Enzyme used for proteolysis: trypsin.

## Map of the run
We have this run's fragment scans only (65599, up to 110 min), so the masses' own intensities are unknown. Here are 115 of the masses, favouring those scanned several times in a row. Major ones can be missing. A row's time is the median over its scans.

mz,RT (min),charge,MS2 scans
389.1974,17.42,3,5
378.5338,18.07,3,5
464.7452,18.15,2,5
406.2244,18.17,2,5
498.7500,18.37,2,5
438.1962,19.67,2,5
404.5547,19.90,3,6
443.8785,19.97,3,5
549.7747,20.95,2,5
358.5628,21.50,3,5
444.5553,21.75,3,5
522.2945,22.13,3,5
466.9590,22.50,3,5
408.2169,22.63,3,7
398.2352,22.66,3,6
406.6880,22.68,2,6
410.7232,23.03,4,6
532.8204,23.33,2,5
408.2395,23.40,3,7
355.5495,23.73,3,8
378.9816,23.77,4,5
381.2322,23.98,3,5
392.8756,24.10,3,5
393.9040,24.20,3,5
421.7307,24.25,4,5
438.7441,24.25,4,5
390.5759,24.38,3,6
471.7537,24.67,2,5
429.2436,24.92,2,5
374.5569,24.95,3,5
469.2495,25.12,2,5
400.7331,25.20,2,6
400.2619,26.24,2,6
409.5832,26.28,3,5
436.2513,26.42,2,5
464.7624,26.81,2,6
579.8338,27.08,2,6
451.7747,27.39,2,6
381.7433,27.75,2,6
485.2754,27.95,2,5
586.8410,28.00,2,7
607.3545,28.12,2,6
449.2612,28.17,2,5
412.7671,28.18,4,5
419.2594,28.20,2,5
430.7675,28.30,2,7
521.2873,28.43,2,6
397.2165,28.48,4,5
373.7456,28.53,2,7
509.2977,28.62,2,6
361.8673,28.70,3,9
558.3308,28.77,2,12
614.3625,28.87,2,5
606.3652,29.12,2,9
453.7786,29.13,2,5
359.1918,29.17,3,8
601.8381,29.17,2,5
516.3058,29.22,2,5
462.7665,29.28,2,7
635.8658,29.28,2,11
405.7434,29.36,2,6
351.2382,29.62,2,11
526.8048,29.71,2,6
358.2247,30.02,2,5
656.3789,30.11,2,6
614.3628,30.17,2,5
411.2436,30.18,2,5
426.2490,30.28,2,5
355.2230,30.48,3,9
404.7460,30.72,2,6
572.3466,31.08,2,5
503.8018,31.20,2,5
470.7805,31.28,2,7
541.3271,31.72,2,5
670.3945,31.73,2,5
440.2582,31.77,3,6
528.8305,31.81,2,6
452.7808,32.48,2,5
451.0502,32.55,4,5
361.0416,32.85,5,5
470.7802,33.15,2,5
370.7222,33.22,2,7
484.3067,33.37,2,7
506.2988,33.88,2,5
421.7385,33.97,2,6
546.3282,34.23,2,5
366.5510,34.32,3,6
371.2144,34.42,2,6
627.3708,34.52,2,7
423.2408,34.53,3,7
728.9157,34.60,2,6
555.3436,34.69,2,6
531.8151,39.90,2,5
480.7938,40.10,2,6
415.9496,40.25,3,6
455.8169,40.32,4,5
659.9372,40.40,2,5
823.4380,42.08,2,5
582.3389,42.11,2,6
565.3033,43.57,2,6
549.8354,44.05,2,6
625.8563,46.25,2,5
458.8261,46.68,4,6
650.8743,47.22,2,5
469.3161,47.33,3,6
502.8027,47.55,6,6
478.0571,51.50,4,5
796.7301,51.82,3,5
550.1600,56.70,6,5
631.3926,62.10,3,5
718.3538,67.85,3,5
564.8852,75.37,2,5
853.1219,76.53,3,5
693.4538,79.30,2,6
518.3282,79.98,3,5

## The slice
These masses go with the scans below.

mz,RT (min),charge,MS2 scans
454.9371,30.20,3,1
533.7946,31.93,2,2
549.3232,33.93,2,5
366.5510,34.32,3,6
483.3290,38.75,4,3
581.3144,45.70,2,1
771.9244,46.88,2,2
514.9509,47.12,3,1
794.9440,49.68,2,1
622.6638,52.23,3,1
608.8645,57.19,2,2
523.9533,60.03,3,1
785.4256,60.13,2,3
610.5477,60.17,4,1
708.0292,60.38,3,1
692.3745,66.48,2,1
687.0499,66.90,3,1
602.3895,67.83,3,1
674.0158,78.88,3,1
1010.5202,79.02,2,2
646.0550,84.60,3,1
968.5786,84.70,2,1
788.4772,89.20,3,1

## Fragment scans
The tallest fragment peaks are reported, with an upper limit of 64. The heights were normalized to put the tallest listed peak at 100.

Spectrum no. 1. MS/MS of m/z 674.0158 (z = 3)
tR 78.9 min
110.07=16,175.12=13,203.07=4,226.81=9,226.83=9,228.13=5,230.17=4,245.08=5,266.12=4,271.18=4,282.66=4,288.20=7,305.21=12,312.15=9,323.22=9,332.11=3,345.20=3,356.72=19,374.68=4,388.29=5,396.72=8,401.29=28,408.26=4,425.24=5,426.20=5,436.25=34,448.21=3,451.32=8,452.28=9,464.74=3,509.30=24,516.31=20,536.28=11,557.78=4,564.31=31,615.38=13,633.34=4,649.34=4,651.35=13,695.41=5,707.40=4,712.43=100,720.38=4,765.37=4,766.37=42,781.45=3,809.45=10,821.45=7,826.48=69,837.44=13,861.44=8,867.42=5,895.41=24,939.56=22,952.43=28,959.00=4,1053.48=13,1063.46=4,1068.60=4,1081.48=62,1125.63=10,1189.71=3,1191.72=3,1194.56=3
Best candidate: [TMTpro]-MQSDEGEINPVDILR [confident]
Assigned peaks:
175.12	y1
203.07	int SD
228.13	int IN
245.08	int DE
271.18	y2-NH3
288.20	y2
305.21	tag ion
312.15	int PVD
332.11	int SDE
356.72	y6^2
401.29	y3
408.26	a1
425.24	int PVDI
426.20	int NPVD
436.25	b1
516.31	y4
564.31	b2
615.38	y5
633.34	b3-H2O
651.35	b3
695.41	y6-NH3
712.43	y6
766.37	b4
809.45	y7-NH3
826.48	y7
867.42	a5
895.41	b5
939.56	y8
952.43	b6
1053.48	a7
1063.46	b7-H2O
1068.60	y9
1081.48	b7
1125.63	y10
1194.56	b8

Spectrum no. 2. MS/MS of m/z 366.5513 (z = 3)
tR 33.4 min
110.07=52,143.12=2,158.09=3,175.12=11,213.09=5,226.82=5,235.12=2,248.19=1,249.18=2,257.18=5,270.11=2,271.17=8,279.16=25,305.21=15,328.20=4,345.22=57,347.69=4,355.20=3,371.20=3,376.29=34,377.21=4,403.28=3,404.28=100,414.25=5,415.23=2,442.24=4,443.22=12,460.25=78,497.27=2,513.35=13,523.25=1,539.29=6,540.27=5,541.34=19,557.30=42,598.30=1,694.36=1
Best candidate: [TMTpro]-VHPN[Deamidated]GIR [confident]
Assigned peaks:
110.07	imm. H
158.09	y1-NH3
175.12	y1
213.09	int PN[Deamidated]
235.12	int HP
270.11	int PN[Deamidated]G
271.17	b2^2
279.16	y5^2
305.21	tag ion
328.20	y3-NH3
345.22	y3
347.69	y6^2
376.29	a1
377.21	b4^2
404.28	b1
442.24	y4-H2O
443.22	y4-NH3
460.25	y4
513.35	a2
540.27	y5-NH3
541.34	b2
557.30	y5
694.36	y6

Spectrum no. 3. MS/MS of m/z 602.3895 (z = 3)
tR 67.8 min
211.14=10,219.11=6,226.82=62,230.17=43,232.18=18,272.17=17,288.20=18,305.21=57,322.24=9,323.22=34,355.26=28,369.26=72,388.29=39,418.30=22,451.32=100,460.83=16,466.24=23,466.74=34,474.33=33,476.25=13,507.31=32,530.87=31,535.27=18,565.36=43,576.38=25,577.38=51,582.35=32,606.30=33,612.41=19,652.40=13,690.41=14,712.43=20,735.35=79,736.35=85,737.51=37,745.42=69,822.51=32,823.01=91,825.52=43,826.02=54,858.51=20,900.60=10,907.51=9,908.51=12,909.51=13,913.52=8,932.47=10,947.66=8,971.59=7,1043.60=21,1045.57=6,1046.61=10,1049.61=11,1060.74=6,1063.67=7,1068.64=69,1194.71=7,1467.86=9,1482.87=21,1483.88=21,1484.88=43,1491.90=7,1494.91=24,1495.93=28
Best candidate: [TMTpro]-K[TMTpro]PLIYMK[TMTpro] [confident]
Assigned peaks:
305.21	tag ion
369.26	b1^2
451.32	y1
474.33	b3^2
530.87	b4^2
612.41	b5^2
737.51	b1
745.42	y3
858.51	y4
947.66	b3
971.59	y5
1060.74	b4
1068.64	y6

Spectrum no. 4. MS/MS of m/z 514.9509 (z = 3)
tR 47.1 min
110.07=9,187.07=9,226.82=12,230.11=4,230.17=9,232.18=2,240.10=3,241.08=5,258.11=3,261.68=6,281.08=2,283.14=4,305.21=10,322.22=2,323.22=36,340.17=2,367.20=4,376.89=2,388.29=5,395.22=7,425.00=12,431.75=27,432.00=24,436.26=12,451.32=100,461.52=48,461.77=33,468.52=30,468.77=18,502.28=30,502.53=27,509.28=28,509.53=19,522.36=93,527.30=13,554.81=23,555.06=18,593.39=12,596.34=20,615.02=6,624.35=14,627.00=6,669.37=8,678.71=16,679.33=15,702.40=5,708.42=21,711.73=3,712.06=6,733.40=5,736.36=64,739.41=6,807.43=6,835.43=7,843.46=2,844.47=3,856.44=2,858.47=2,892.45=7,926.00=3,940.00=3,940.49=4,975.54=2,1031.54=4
Best candidate: [TMTpro]-MAGDGVGEAK[TMTpro] [confident]
Assigned peaks:
240.10	int GEA-H2O
258.11	int GEA
261.68	y2^2
305.21	tag ion
436.26	b1
451.32	y1
509.28	precursor-NH3^3
522.36	y2
679.33	b4
708.42	y4
736.36	b5
807.43	a6
835.43	b6
892.45	b7

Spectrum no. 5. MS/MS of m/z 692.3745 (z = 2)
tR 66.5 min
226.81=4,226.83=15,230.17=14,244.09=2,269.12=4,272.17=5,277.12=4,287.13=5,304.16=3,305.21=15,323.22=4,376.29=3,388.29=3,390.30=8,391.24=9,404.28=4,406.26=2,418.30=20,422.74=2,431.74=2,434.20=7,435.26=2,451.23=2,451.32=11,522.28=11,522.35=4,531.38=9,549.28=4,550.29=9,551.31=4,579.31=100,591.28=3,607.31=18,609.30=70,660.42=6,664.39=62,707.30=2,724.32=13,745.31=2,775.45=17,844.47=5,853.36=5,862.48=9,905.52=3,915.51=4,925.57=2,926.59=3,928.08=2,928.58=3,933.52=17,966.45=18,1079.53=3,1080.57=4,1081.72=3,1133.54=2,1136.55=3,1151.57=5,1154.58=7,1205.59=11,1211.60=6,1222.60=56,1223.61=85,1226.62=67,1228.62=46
Best candidate: [TMTpro]-ILEDSAFER [confident]
Assigned peaks:
287.13	y2-NH3
304.16	y2
305.21	tag ion
390.30	a1
418.30	b1
434.20	y3-NH3
451.23	y3
531.38	b2
591.28	y5-H2O
609.30	y5
660.42	b3
707.30	y6-NH3
724.32	y6
775.45	b4
844.47	b5-H2O
853.36	y7
862.48	b5
905.52	a6
915.51	b6-H2O
933.52	b6
966.45	y8

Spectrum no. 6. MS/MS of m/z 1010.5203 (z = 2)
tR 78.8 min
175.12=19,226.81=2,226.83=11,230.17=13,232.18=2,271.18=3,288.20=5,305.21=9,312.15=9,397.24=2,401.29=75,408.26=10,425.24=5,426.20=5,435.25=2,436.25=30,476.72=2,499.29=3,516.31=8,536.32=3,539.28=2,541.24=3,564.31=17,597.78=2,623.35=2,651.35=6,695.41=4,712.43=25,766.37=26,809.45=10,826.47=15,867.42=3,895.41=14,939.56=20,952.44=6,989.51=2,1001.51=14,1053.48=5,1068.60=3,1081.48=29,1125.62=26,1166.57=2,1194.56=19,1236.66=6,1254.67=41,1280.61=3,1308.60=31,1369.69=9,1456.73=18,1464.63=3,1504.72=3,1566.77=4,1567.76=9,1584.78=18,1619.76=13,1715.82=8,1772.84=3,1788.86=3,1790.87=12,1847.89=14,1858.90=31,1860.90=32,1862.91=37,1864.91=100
The same neutral mass as scan 1, in a different charge state and at about the same time. Recurring here: that scan's y2, y3, y4, y6, y7, y8, y9 and y10.
Best candidate: [TMTpro]-MQSDEGEINPVDILR [confident]
Assigned peaks:
175.12	y1
271.18	y2-NH3
288.20	y2
305.21	tag ion
312.15	int PVD
401.29	y3
408.26	a1
425.24	int PVDI
426.20	int NPVD
436.25	b1
499.29	y4-NH3
516.31	y4
536.32	a2
564.31	b2
623.35	a3
651.35	b3
695.41	y6-NH3
712.43	y6
766.37	b4
809.45	y7-NH3
826.47	y7
867.42	a5
895.41	b5
939.56	y8
952.44	b6
1001.51	precursor-H2O^2
1053.48	a7
1068.60	y9
1081.48	b7
1125.62	y10
1166.57	a8
1194.56	b8
1236.66	y11-H2O
1254.67	y11
1280.61	a9
1308.60	b9
1369.69	y12
1456.73	y13
1504.72	b11
1566.77	y14-H2O
1567.76	y14-NH3
1584.78	y14
1619.76	b12
1715.82	b13-NH3

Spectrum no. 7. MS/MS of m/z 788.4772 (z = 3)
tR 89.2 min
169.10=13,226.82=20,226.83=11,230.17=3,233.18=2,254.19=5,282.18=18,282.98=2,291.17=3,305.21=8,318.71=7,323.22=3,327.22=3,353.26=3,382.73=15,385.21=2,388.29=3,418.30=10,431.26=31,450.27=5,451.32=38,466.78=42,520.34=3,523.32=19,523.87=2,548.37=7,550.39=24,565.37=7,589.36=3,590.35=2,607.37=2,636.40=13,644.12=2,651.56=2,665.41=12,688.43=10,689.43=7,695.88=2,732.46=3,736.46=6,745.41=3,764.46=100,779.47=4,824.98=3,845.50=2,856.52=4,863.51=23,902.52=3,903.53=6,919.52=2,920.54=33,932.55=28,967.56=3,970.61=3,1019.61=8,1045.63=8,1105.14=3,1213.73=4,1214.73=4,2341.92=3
Best candidate: [TMTpro]-IFAQPAIVSLVGPTDVK[TMTpro] [confident]
Assigned peaks:
169.10	int PA
282.18	int PAI
305.21	tag ion
418.30	b1
451.32	y1
550.39	y2
565.37	b2
636.40	b3
665.41	y3
736.46	a4
764.46	b4
845.50	y5-H2O
863.51	y5
902.52	y6-H2O
920.54	y6
932.55	b6
1019.61	y7
1045.63	b7
1213.73	b9-H2O

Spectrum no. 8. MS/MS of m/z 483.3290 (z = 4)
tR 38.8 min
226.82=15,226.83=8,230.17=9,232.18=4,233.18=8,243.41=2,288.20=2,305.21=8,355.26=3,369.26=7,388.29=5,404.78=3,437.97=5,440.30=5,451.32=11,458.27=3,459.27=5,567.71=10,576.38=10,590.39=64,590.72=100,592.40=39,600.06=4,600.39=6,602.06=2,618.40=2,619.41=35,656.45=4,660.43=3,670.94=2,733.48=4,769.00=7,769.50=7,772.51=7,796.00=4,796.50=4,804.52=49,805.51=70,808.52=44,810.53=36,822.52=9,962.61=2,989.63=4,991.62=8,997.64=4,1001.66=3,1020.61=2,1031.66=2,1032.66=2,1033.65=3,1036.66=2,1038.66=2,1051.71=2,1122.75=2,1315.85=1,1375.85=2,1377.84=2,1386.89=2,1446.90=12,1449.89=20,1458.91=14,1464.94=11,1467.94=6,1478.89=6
Best candidate: [TMTpro]-K[TMTpro]AAK[TMTpro]PAK[TMTpro] [leaning]
Assigned peaks:
305.21	tag ion
369.26	b1^2
404.78	b2^2
437.97	b4^3
440.30	b3^2
451.32	y1
619.41	y3
656.45	b4^2
1051.71	y4
1122.75	y5

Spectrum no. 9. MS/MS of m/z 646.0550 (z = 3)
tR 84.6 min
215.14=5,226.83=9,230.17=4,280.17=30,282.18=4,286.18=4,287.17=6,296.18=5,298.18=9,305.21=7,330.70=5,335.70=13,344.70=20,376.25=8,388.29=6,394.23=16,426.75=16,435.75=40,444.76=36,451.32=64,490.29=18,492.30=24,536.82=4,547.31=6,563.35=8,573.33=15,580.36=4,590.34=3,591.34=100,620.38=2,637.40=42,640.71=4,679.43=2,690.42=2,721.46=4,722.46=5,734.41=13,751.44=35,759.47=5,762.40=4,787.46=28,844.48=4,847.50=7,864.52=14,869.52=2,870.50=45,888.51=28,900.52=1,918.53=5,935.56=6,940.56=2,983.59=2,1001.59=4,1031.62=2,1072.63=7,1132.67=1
Best candidate: [TMTpro]-ANTPVTLALNWK[TMTpro] [confident]
Assigned peaks:
215.14	int TL
280.17	int TPV-H2O
286.18	int TLA
298.18	int TPV
305.21	tag ion
376.25	b1
451.32	y1
490.29	b2
563.35	a3
573.33	b3-H2O
591.34	b3
620.38	y2-NH3
637.40	y2
734.41	y3-NH3
751.44	y3
759.47	a5
787.46	b5
847.50	y4-NH3
864.52	y4
870.50	b6-H2O
888.51	b6
918.53	y5-NH3
935.56	y5
983.59	b7-H2O
1001.59	b7
1031.62	y6-NH3
1072.63	b8
1132.67	y7-NH3

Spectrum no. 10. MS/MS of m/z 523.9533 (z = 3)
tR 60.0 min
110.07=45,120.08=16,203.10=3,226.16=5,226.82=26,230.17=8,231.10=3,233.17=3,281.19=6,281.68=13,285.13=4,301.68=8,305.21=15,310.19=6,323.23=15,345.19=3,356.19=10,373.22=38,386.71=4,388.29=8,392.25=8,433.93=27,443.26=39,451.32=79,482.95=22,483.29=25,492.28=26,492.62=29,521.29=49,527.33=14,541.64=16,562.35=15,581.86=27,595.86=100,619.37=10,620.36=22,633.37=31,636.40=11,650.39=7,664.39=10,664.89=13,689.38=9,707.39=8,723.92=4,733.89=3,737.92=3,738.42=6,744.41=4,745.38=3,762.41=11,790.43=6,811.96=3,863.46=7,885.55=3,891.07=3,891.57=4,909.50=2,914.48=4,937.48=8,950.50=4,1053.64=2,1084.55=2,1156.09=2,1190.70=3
Best candidate: [TMTpro]-SQ[Deamidated]VSTEFIPTR [confident]
Assigned peaks:
120.08	imm. F
305.21	tag ion
356.19	y3-NH3
373.22	y3
392.25	b1
521.29	b2
620.36	b3
633.37	y5
689.38	b4-H2O
707.39	b4
744.41	y6-H2O
762.41	y6
790.43	b5-H2O
863.46	y7
937.48	b6
950.50	y8
1084.55	b7

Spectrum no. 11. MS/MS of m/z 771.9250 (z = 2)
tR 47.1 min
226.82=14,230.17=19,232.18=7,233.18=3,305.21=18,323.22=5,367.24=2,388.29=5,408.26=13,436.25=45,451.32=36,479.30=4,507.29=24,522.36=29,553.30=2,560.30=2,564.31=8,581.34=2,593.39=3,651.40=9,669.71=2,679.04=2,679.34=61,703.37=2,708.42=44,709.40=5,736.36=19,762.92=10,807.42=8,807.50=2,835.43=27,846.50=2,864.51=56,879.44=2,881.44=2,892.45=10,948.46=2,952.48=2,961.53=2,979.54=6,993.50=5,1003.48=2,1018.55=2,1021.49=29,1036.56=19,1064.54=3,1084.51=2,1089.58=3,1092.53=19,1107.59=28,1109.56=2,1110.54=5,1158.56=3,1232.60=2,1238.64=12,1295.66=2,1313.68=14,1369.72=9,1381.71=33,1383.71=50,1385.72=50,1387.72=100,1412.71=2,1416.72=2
The same neutral mass as scan 4, in a different charge state and at about the same time. Recurring here: scan 4's b1, b4, b5, b6, b7, y1, y2 and y4.
Best candidate: [TMTpro]-MAGDGVGEAK[TMTpro] [confident]
Assigned peaks:
305.21	tag ion
408.26	a1
436.25	b1
451.32	y1
479.30	a2
507.29	b2
522.36	y2
564.31	b3
651.40	y3
679.34	b4
708.42	y4
736.36	b5
762.92	precursor-H2O^2
835.43	b6
846.50	y6-H2O
864.51	y6
892.45	b7
961.53	y7-H2O
979.54	y7
993.50	a8
1003.48	b8-H2O
1018.55	y8-H2O
1021.49	b8
1036.56	y8
1064.54	a9
1089.58	y9-H2O
1092.53	b9
1107.59	y9

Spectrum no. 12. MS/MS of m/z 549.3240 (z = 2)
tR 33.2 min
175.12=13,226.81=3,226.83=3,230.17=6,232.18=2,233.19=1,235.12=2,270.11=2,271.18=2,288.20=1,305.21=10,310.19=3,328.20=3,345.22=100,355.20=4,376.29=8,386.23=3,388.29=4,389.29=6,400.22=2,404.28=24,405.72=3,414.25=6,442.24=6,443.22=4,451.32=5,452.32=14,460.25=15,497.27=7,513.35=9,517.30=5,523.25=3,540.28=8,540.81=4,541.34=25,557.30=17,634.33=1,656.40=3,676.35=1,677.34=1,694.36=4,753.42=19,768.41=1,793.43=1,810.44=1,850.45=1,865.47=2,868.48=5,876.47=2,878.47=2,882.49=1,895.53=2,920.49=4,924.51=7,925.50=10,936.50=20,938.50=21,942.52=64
The same neutral mass as scan 2, in a different charge state and at about the same time. The peaks in common include scan 2's b1, b2, y1, y3, y4, y5 and y6.
Best candidate: [TMTpro]-VHPN[Deamidated]GIR [confident]
Assigned peaks:
175.12	y1
235.12	int HP
270.11	int PN[Deamidated]G
271.18	y2-NH3
288.20	y2
305.21	tag ion
328.20	y3-NH3
345.22	y3
376.29	a1
404.28	b1
405.72	b5^2
442.24	y4-H2O
443.22	y4-NH3
460.25	y4
513.35	a2
540.28	y5-NH3
540.81	precursor-NH3^2
541.34	b2
557.30	y5
677.34	y6-NH3
694.36	y6
753.42	b4
810.44	b5

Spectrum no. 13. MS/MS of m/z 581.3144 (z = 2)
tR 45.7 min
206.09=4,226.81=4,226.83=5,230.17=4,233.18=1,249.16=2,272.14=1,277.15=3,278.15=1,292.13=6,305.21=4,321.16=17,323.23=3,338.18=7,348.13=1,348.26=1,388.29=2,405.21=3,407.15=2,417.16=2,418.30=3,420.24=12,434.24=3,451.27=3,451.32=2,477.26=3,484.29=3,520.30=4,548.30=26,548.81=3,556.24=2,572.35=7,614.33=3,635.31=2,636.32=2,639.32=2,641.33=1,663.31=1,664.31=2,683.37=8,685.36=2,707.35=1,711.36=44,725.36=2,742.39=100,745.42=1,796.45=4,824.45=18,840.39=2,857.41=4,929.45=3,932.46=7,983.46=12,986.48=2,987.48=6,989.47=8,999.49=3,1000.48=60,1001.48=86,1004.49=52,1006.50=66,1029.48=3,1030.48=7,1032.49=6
Best candidate: [TMTpro]-DGAYIYR [confident]
Assigned peaks:
292.13	int GAY
305.21	tag ion
321.16	y2-NH3
338.18	y2
405.21	int GAYI
420.24	b1
434.24	y3-NH3
451.27	y3
477.26	b2
520.30	a3
548.30	b3
614.33	y4
683.37	a4
685.36	y5
711.36	b4
725.36	y6-NH3
742.39	y6
796.45	a5
824.45	b5

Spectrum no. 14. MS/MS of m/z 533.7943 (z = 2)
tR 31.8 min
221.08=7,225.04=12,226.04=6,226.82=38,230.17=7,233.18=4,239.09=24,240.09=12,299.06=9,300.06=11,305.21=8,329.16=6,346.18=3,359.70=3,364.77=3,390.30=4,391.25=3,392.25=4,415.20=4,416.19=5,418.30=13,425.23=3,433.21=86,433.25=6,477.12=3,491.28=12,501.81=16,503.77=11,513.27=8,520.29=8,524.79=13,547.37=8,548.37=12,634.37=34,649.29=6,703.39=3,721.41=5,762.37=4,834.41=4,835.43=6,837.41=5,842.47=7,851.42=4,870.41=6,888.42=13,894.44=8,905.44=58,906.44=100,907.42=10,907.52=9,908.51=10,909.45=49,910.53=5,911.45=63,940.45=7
Best candidate: [TMTpro]-LTDSNGR [tentative]
Assigned peaks:
305.21	tag ion
329.16	y3-NH3
346.18	y3
390.30	a1
415.20	y4-H2O
416.19	y4-NH3
418.30	b1
433.21	y4
524.79	precursor-H2O^2
634.37	b3
649.29	y6
721.41	b4

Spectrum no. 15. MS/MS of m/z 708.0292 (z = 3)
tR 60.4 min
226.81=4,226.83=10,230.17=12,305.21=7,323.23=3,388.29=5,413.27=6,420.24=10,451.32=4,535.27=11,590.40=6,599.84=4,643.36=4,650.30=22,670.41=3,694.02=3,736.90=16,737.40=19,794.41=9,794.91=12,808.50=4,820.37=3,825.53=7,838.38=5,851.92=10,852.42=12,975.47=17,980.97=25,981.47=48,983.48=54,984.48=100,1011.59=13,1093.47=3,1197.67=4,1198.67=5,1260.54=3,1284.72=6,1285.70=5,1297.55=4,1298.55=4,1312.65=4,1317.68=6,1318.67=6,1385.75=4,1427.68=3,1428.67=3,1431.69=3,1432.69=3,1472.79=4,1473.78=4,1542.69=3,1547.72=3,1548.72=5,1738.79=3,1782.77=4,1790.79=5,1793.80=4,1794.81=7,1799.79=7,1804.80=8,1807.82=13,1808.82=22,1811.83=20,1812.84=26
Best candidate: [TMTpro]-DDDSTSWGEAFK[TMTpro]R [confident]
Assigned peaks:
305.21	tag ion
413.27	y4^2
420.24	b1
535.27	b2
590.40	y2-NH3
650.30	b3
736.90	y10^2
737.40	y10^2 iso1
794.41	y11^2
794.91	y11^2 iso1
808.50	y4-NH3
820.37	b5-H2O
825.53	y4
838.38	b5
851.92	y12^2
852.42	y12^2 iso1
1011.59	y6
1093.47	b7-H2O
1197.67	y7
1198.67	y7 iso1
1284.72	y8
1297.55	b9
1298.55	b9 iso1
1385.75	y9
1472.79	y10
1473.78	y10 iso1

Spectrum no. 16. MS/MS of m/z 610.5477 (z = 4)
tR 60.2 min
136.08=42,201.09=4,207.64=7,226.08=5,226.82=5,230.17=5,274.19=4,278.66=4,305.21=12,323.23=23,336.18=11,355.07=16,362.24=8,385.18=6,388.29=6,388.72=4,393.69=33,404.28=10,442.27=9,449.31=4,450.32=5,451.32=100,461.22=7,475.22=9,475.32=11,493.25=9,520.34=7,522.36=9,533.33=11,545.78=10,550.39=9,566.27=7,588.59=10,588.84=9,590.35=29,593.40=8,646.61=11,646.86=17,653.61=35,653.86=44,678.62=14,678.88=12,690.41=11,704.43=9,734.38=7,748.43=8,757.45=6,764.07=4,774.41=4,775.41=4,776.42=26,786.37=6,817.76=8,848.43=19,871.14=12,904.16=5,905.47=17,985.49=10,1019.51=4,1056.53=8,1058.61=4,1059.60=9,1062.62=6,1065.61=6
Best candidate: [TMTpro]-HNDDYLSAYAHNDTMLVR [confident]
Assigned peaks:
136.08	imm. Y
274.19	y2
278.66	b2^2
305.21	tag ion
336.18	b3^2
385.18	b4-NH3^2
393.69	b4^2
442.27	b1
475.22	b5^2
493.25	y8^2
566.27	b7-H2O^2
734.38	y6
786.37	b4
848.43	y7
985.49	y8
1056.53	y9

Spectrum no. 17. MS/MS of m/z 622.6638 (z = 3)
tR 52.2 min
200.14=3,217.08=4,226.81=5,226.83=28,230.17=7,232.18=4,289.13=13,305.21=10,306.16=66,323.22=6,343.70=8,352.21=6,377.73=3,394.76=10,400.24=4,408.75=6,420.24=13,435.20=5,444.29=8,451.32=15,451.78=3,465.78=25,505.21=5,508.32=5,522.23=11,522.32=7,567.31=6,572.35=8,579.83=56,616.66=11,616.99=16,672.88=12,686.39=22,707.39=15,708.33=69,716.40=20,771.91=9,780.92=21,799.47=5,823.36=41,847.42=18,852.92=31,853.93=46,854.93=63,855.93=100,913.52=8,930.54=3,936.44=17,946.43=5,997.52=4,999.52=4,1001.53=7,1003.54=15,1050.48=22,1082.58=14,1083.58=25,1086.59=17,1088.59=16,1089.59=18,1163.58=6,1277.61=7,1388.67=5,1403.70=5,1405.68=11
Best candidate: [TMTpro]-RQNLNIDSVSEMR [confident]
Assigned peaks:
217.08	int SE
289.13	y2-NH3
305.21	tag ion
306.16	y2
343.70	b3-NH3^2
352.21	b3^2
400.24	b4-NH3^2
408.75	b4^2
435.20	y3
465.78	b5^2
505.21	y4-NH3
522.23	y4
522.32	b6^2
572.35	b2-NH3
579.83	b7^2
616.66	precursor-H2O^3
616.99	precursor-NH3^3
672.88	b9^2
686.39	b3-NH3
707.39	b10-H2O^2
708.33	y6
716.40	b10^2
771.91	b11-H2O^2
780.92	b11^2
799.47	b4-NH3
823.36	y7
913.52	b5-NH3
930.54	b5
936.44	y8
1050.48	y9
1163.58	y10
1277.61	y11
1405.68	y12

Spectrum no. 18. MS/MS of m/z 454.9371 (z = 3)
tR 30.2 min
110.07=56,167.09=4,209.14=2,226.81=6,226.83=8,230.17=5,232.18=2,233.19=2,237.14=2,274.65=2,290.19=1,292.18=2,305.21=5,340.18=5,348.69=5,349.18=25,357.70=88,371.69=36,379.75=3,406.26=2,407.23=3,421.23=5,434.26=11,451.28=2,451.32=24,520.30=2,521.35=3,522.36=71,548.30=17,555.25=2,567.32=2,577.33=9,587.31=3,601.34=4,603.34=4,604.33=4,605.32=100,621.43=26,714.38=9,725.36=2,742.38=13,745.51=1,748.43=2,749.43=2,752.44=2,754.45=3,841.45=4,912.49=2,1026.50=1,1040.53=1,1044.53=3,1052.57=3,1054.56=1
Best candidate: [TMTpro]-ENGHVAK[TMTpro] [confident]
Assigned peaks:
110.07	imm. H
209.14	int HV-CO
237.14	int HV
305.21	tag ion
371.69	b4^2
379.75	y4^2
406.26	a1
421.23	b5^2
434.26	b1
451.32	y1
520.30	a2
522.36	y2
548.30	b2
577.33	a3
587.31	b3-H2O
605.32	b3
621.43	y3
714.38	a4
725.36	b4-NH3
742.38	b4
841.45	b5
912.49	b6

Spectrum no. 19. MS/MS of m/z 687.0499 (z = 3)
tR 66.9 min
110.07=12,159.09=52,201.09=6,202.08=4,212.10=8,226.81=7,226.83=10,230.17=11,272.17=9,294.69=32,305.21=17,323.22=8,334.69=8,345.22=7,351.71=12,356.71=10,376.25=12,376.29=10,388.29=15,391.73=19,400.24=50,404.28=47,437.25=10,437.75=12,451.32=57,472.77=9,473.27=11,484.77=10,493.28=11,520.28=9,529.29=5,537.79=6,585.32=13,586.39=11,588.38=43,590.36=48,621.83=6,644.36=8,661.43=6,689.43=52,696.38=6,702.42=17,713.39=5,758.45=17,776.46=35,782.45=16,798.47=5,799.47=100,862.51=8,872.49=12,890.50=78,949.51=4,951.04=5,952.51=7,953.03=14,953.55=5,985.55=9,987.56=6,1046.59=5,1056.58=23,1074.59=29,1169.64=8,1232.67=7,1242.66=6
Best candidate: [TMTpro]-VWVSNPSWPNHK[TMTpro] [confident]
Assigned peaks:
110.07	imm. H
159.09	imm. W
202.08	int SN
212.10	int NP
294.69	y2^2
305.21	tag ion
351.71	y3^2
376.29	a1
391.73	y4-NH3^2
400.24	y4^2
404.28	b1
451.32	y1
484.77	y5-NH3^2
493.28	y5^2
585.32	y7^2
588.38	y2
590.36	b2
661.43	a3
689.43	b3
702.42	y3
758.45	b4-H2O
776.46	b4
782.45	y4-NH3
799.47	y4
862.51	a5
872.49	b5-H2O
890.50	b5
985.55	y5
987.56	b6
1046.59	a7
1056.58	b7-H2O
1074.59	b7
1169.64	y7
1242.66	b8-H2O

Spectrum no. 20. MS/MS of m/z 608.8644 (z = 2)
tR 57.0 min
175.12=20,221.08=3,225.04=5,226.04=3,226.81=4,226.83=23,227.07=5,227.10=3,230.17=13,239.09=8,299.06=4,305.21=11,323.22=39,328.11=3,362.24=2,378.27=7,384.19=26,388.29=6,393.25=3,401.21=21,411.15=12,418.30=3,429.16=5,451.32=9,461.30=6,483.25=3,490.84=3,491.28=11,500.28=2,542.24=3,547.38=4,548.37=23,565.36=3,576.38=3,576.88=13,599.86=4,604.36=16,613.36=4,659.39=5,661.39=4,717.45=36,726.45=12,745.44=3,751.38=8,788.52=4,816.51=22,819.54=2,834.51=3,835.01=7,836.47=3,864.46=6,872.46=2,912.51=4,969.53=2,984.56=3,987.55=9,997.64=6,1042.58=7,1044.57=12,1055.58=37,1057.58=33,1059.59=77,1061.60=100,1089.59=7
Best candidate: [TMTpro]-GELLVPER [confident]
Assigned peaks:
175.12	y1
305.21	tag ion
384.19	y3-NH3
401.21	y3
483.25	y4-NH3
491.28	b2
500.28	y4
599.86	precursor-H2O^2
604.36	b3
613.36	y5
717.45	b4
726.45	y6
788.52	a5
816.51	b5

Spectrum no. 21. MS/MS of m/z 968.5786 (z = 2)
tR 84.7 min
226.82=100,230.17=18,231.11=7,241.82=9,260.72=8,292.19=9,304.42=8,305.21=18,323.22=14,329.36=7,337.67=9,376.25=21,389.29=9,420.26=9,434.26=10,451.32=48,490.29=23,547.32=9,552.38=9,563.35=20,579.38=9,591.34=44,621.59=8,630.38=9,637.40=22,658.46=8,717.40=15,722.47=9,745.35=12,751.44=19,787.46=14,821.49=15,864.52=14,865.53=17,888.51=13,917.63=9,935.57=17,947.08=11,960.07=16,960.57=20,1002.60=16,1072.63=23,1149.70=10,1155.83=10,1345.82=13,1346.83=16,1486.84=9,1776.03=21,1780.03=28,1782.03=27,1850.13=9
Same neutral mass as scan 9, in a different charge state and at about the same time. The peaks in common include scan 9's b5, b6, b8, y1, y2, y3, y4 and y5.
Best candidate: [TMTpro]-ANTPVTLALNWK[TMTpro] [confident]
Assigned peaks:
305.21	tag ion
376.25	b1
451.32	y1
490.29	b2
563.35	a3
591.34	b3
637.40	y2
751.44	y3
787.46	b5
864.52	y4
888.51	b6
935.57	y5
960.07	precursor-NH3^2
960.57	precursor-NH3^2 iso1
1072.63	b8
1149.70	y7
1345.82	y9
1346.83	y9 iso1

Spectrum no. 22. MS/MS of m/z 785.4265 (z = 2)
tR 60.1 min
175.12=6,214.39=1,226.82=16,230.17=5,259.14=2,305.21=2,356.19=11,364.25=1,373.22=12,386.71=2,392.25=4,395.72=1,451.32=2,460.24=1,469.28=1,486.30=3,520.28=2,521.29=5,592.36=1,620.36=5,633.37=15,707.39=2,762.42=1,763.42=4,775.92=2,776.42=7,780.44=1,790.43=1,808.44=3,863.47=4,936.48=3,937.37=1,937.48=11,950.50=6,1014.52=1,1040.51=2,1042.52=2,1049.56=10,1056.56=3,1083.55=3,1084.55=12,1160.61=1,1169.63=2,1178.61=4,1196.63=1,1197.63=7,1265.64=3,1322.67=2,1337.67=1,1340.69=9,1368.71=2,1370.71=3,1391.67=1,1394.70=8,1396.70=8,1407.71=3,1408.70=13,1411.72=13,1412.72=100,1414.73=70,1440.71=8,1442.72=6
The same neutral mass as scan 10, at another charge and at about the same time. The peaks in common include scan 10's b4, b6, b7, y3, y5, y6, y7 and y8.
Best candidate: [TMTpro]-SQ[Deamidated]VSTEFIPTR [confident]
Assigned peaks:
175.12	y1
259.14	y2-NH3
305.21	tag ion
356.19	y3-NH3
364.25	a1
373.22	y3
392.25	b1
469.28	y4-NH3
486.30	y4
521.29	b2
592.36	a3
620.36	b3
633.37	y5
707.39	b4
762.42	y6
776.42	precursor-H2O^2
790.43	b5-H2O
808.44	b5
863.47	y7
937.48	b6
950.50	y8
1049.56	y9
1056.56	a7
1084.55	b7
1178.61	y10
1197.63	b8

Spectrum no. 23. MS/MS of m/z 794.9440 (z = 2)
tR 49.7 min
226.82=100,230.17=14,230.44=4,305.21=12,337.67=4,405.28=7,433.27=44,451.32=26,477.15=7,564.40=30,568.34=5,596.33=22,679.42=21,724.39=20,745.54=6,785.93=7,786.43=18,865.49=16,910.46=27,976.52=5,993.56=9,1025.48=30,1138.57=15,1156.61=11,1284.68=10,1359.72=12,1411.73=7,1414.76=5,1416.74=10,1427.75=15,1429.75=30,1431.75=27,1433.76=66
Best candidate: [TMTpro]-QYQADDLK[TMTpro] [confident]
Assigned peaks:
305.21	tag ion
405.28	a1
433.27	b1
451.32	y1
564.40	y2
568.34	a2
596.33	b2
679.42	y3
724.39	b3
785.93	precursor-H2O^2
786.43	precursor-NH3^2
865.49	y5
910.46	b5
976.52	y6-NH3
993.56	y6
1025.48	b6
1138.57	b7
1156.61	y7

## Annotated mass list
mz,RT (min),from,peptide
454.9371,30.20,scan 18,[TMTpro]-ENGHVAK[TMTpro]
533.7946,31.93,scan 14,[TMTpro]-LTDSNGR (only a guess)
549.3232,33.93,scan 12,[TMTpro]-VHPN[Deamidated]GIR
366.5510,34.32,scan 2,[TMTpro]-VHPN[Deamidated]GIR
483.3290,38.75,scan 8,[TMTpro]-K[TMTpro]AAK[TMTpro]PAK[TMTpro] (uncertain)
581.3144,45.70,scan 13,[TMTpro]-DGAYIYR
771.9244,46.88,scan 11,[TMTpro]-MAGDGVGEAK[TMTpro]
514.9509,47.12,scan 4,[TMTpro]-MAGDGVGEAK[TMTpro]
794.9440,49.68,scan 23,[TMTpro]-QYQADDLK[TMTpro]
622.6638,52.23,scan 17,[TMTpro]-RQNLNIDSVSEMR
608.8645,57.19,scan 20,[TMTpro]-GELLVPER
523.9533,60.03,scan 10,[TMTpro]-SQ[Deamidated]VSTEFIPTR
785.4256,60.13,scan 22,[TMTpro]-SQ[Deamidated]VSTEFIPTR
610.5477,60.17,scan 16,[TMTpro]-HNDDYLSAYAHNDTMLVR
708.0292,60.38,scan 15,[TMTpro]-DDDSTSWGEAFK[TMTpro]R
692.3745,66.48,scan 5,[TMTpro]-ILEDSAFER
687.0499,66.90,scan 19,[TMTpro]-VWVSNPSWPNHK[TMTpro]
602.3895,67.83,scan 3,[TMTpro]-K[TMTpro]PLIYMK[TMTpro]
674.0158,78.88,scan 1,[TMTpro]-MQSDEGEINPVDILR
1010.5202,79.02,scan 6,[TMTpro]-MQSDEGEINPVDILR
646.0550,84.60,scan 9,[TMTpro]-ANTPVTLALNWK[TMTpro]
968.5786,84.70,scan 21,[TMTpro]-ANTPVTLALNWK[TMTpro]
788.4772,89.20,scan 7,[TMTpro]-IFAQPAIVSLVGPTDVK[TMTpro]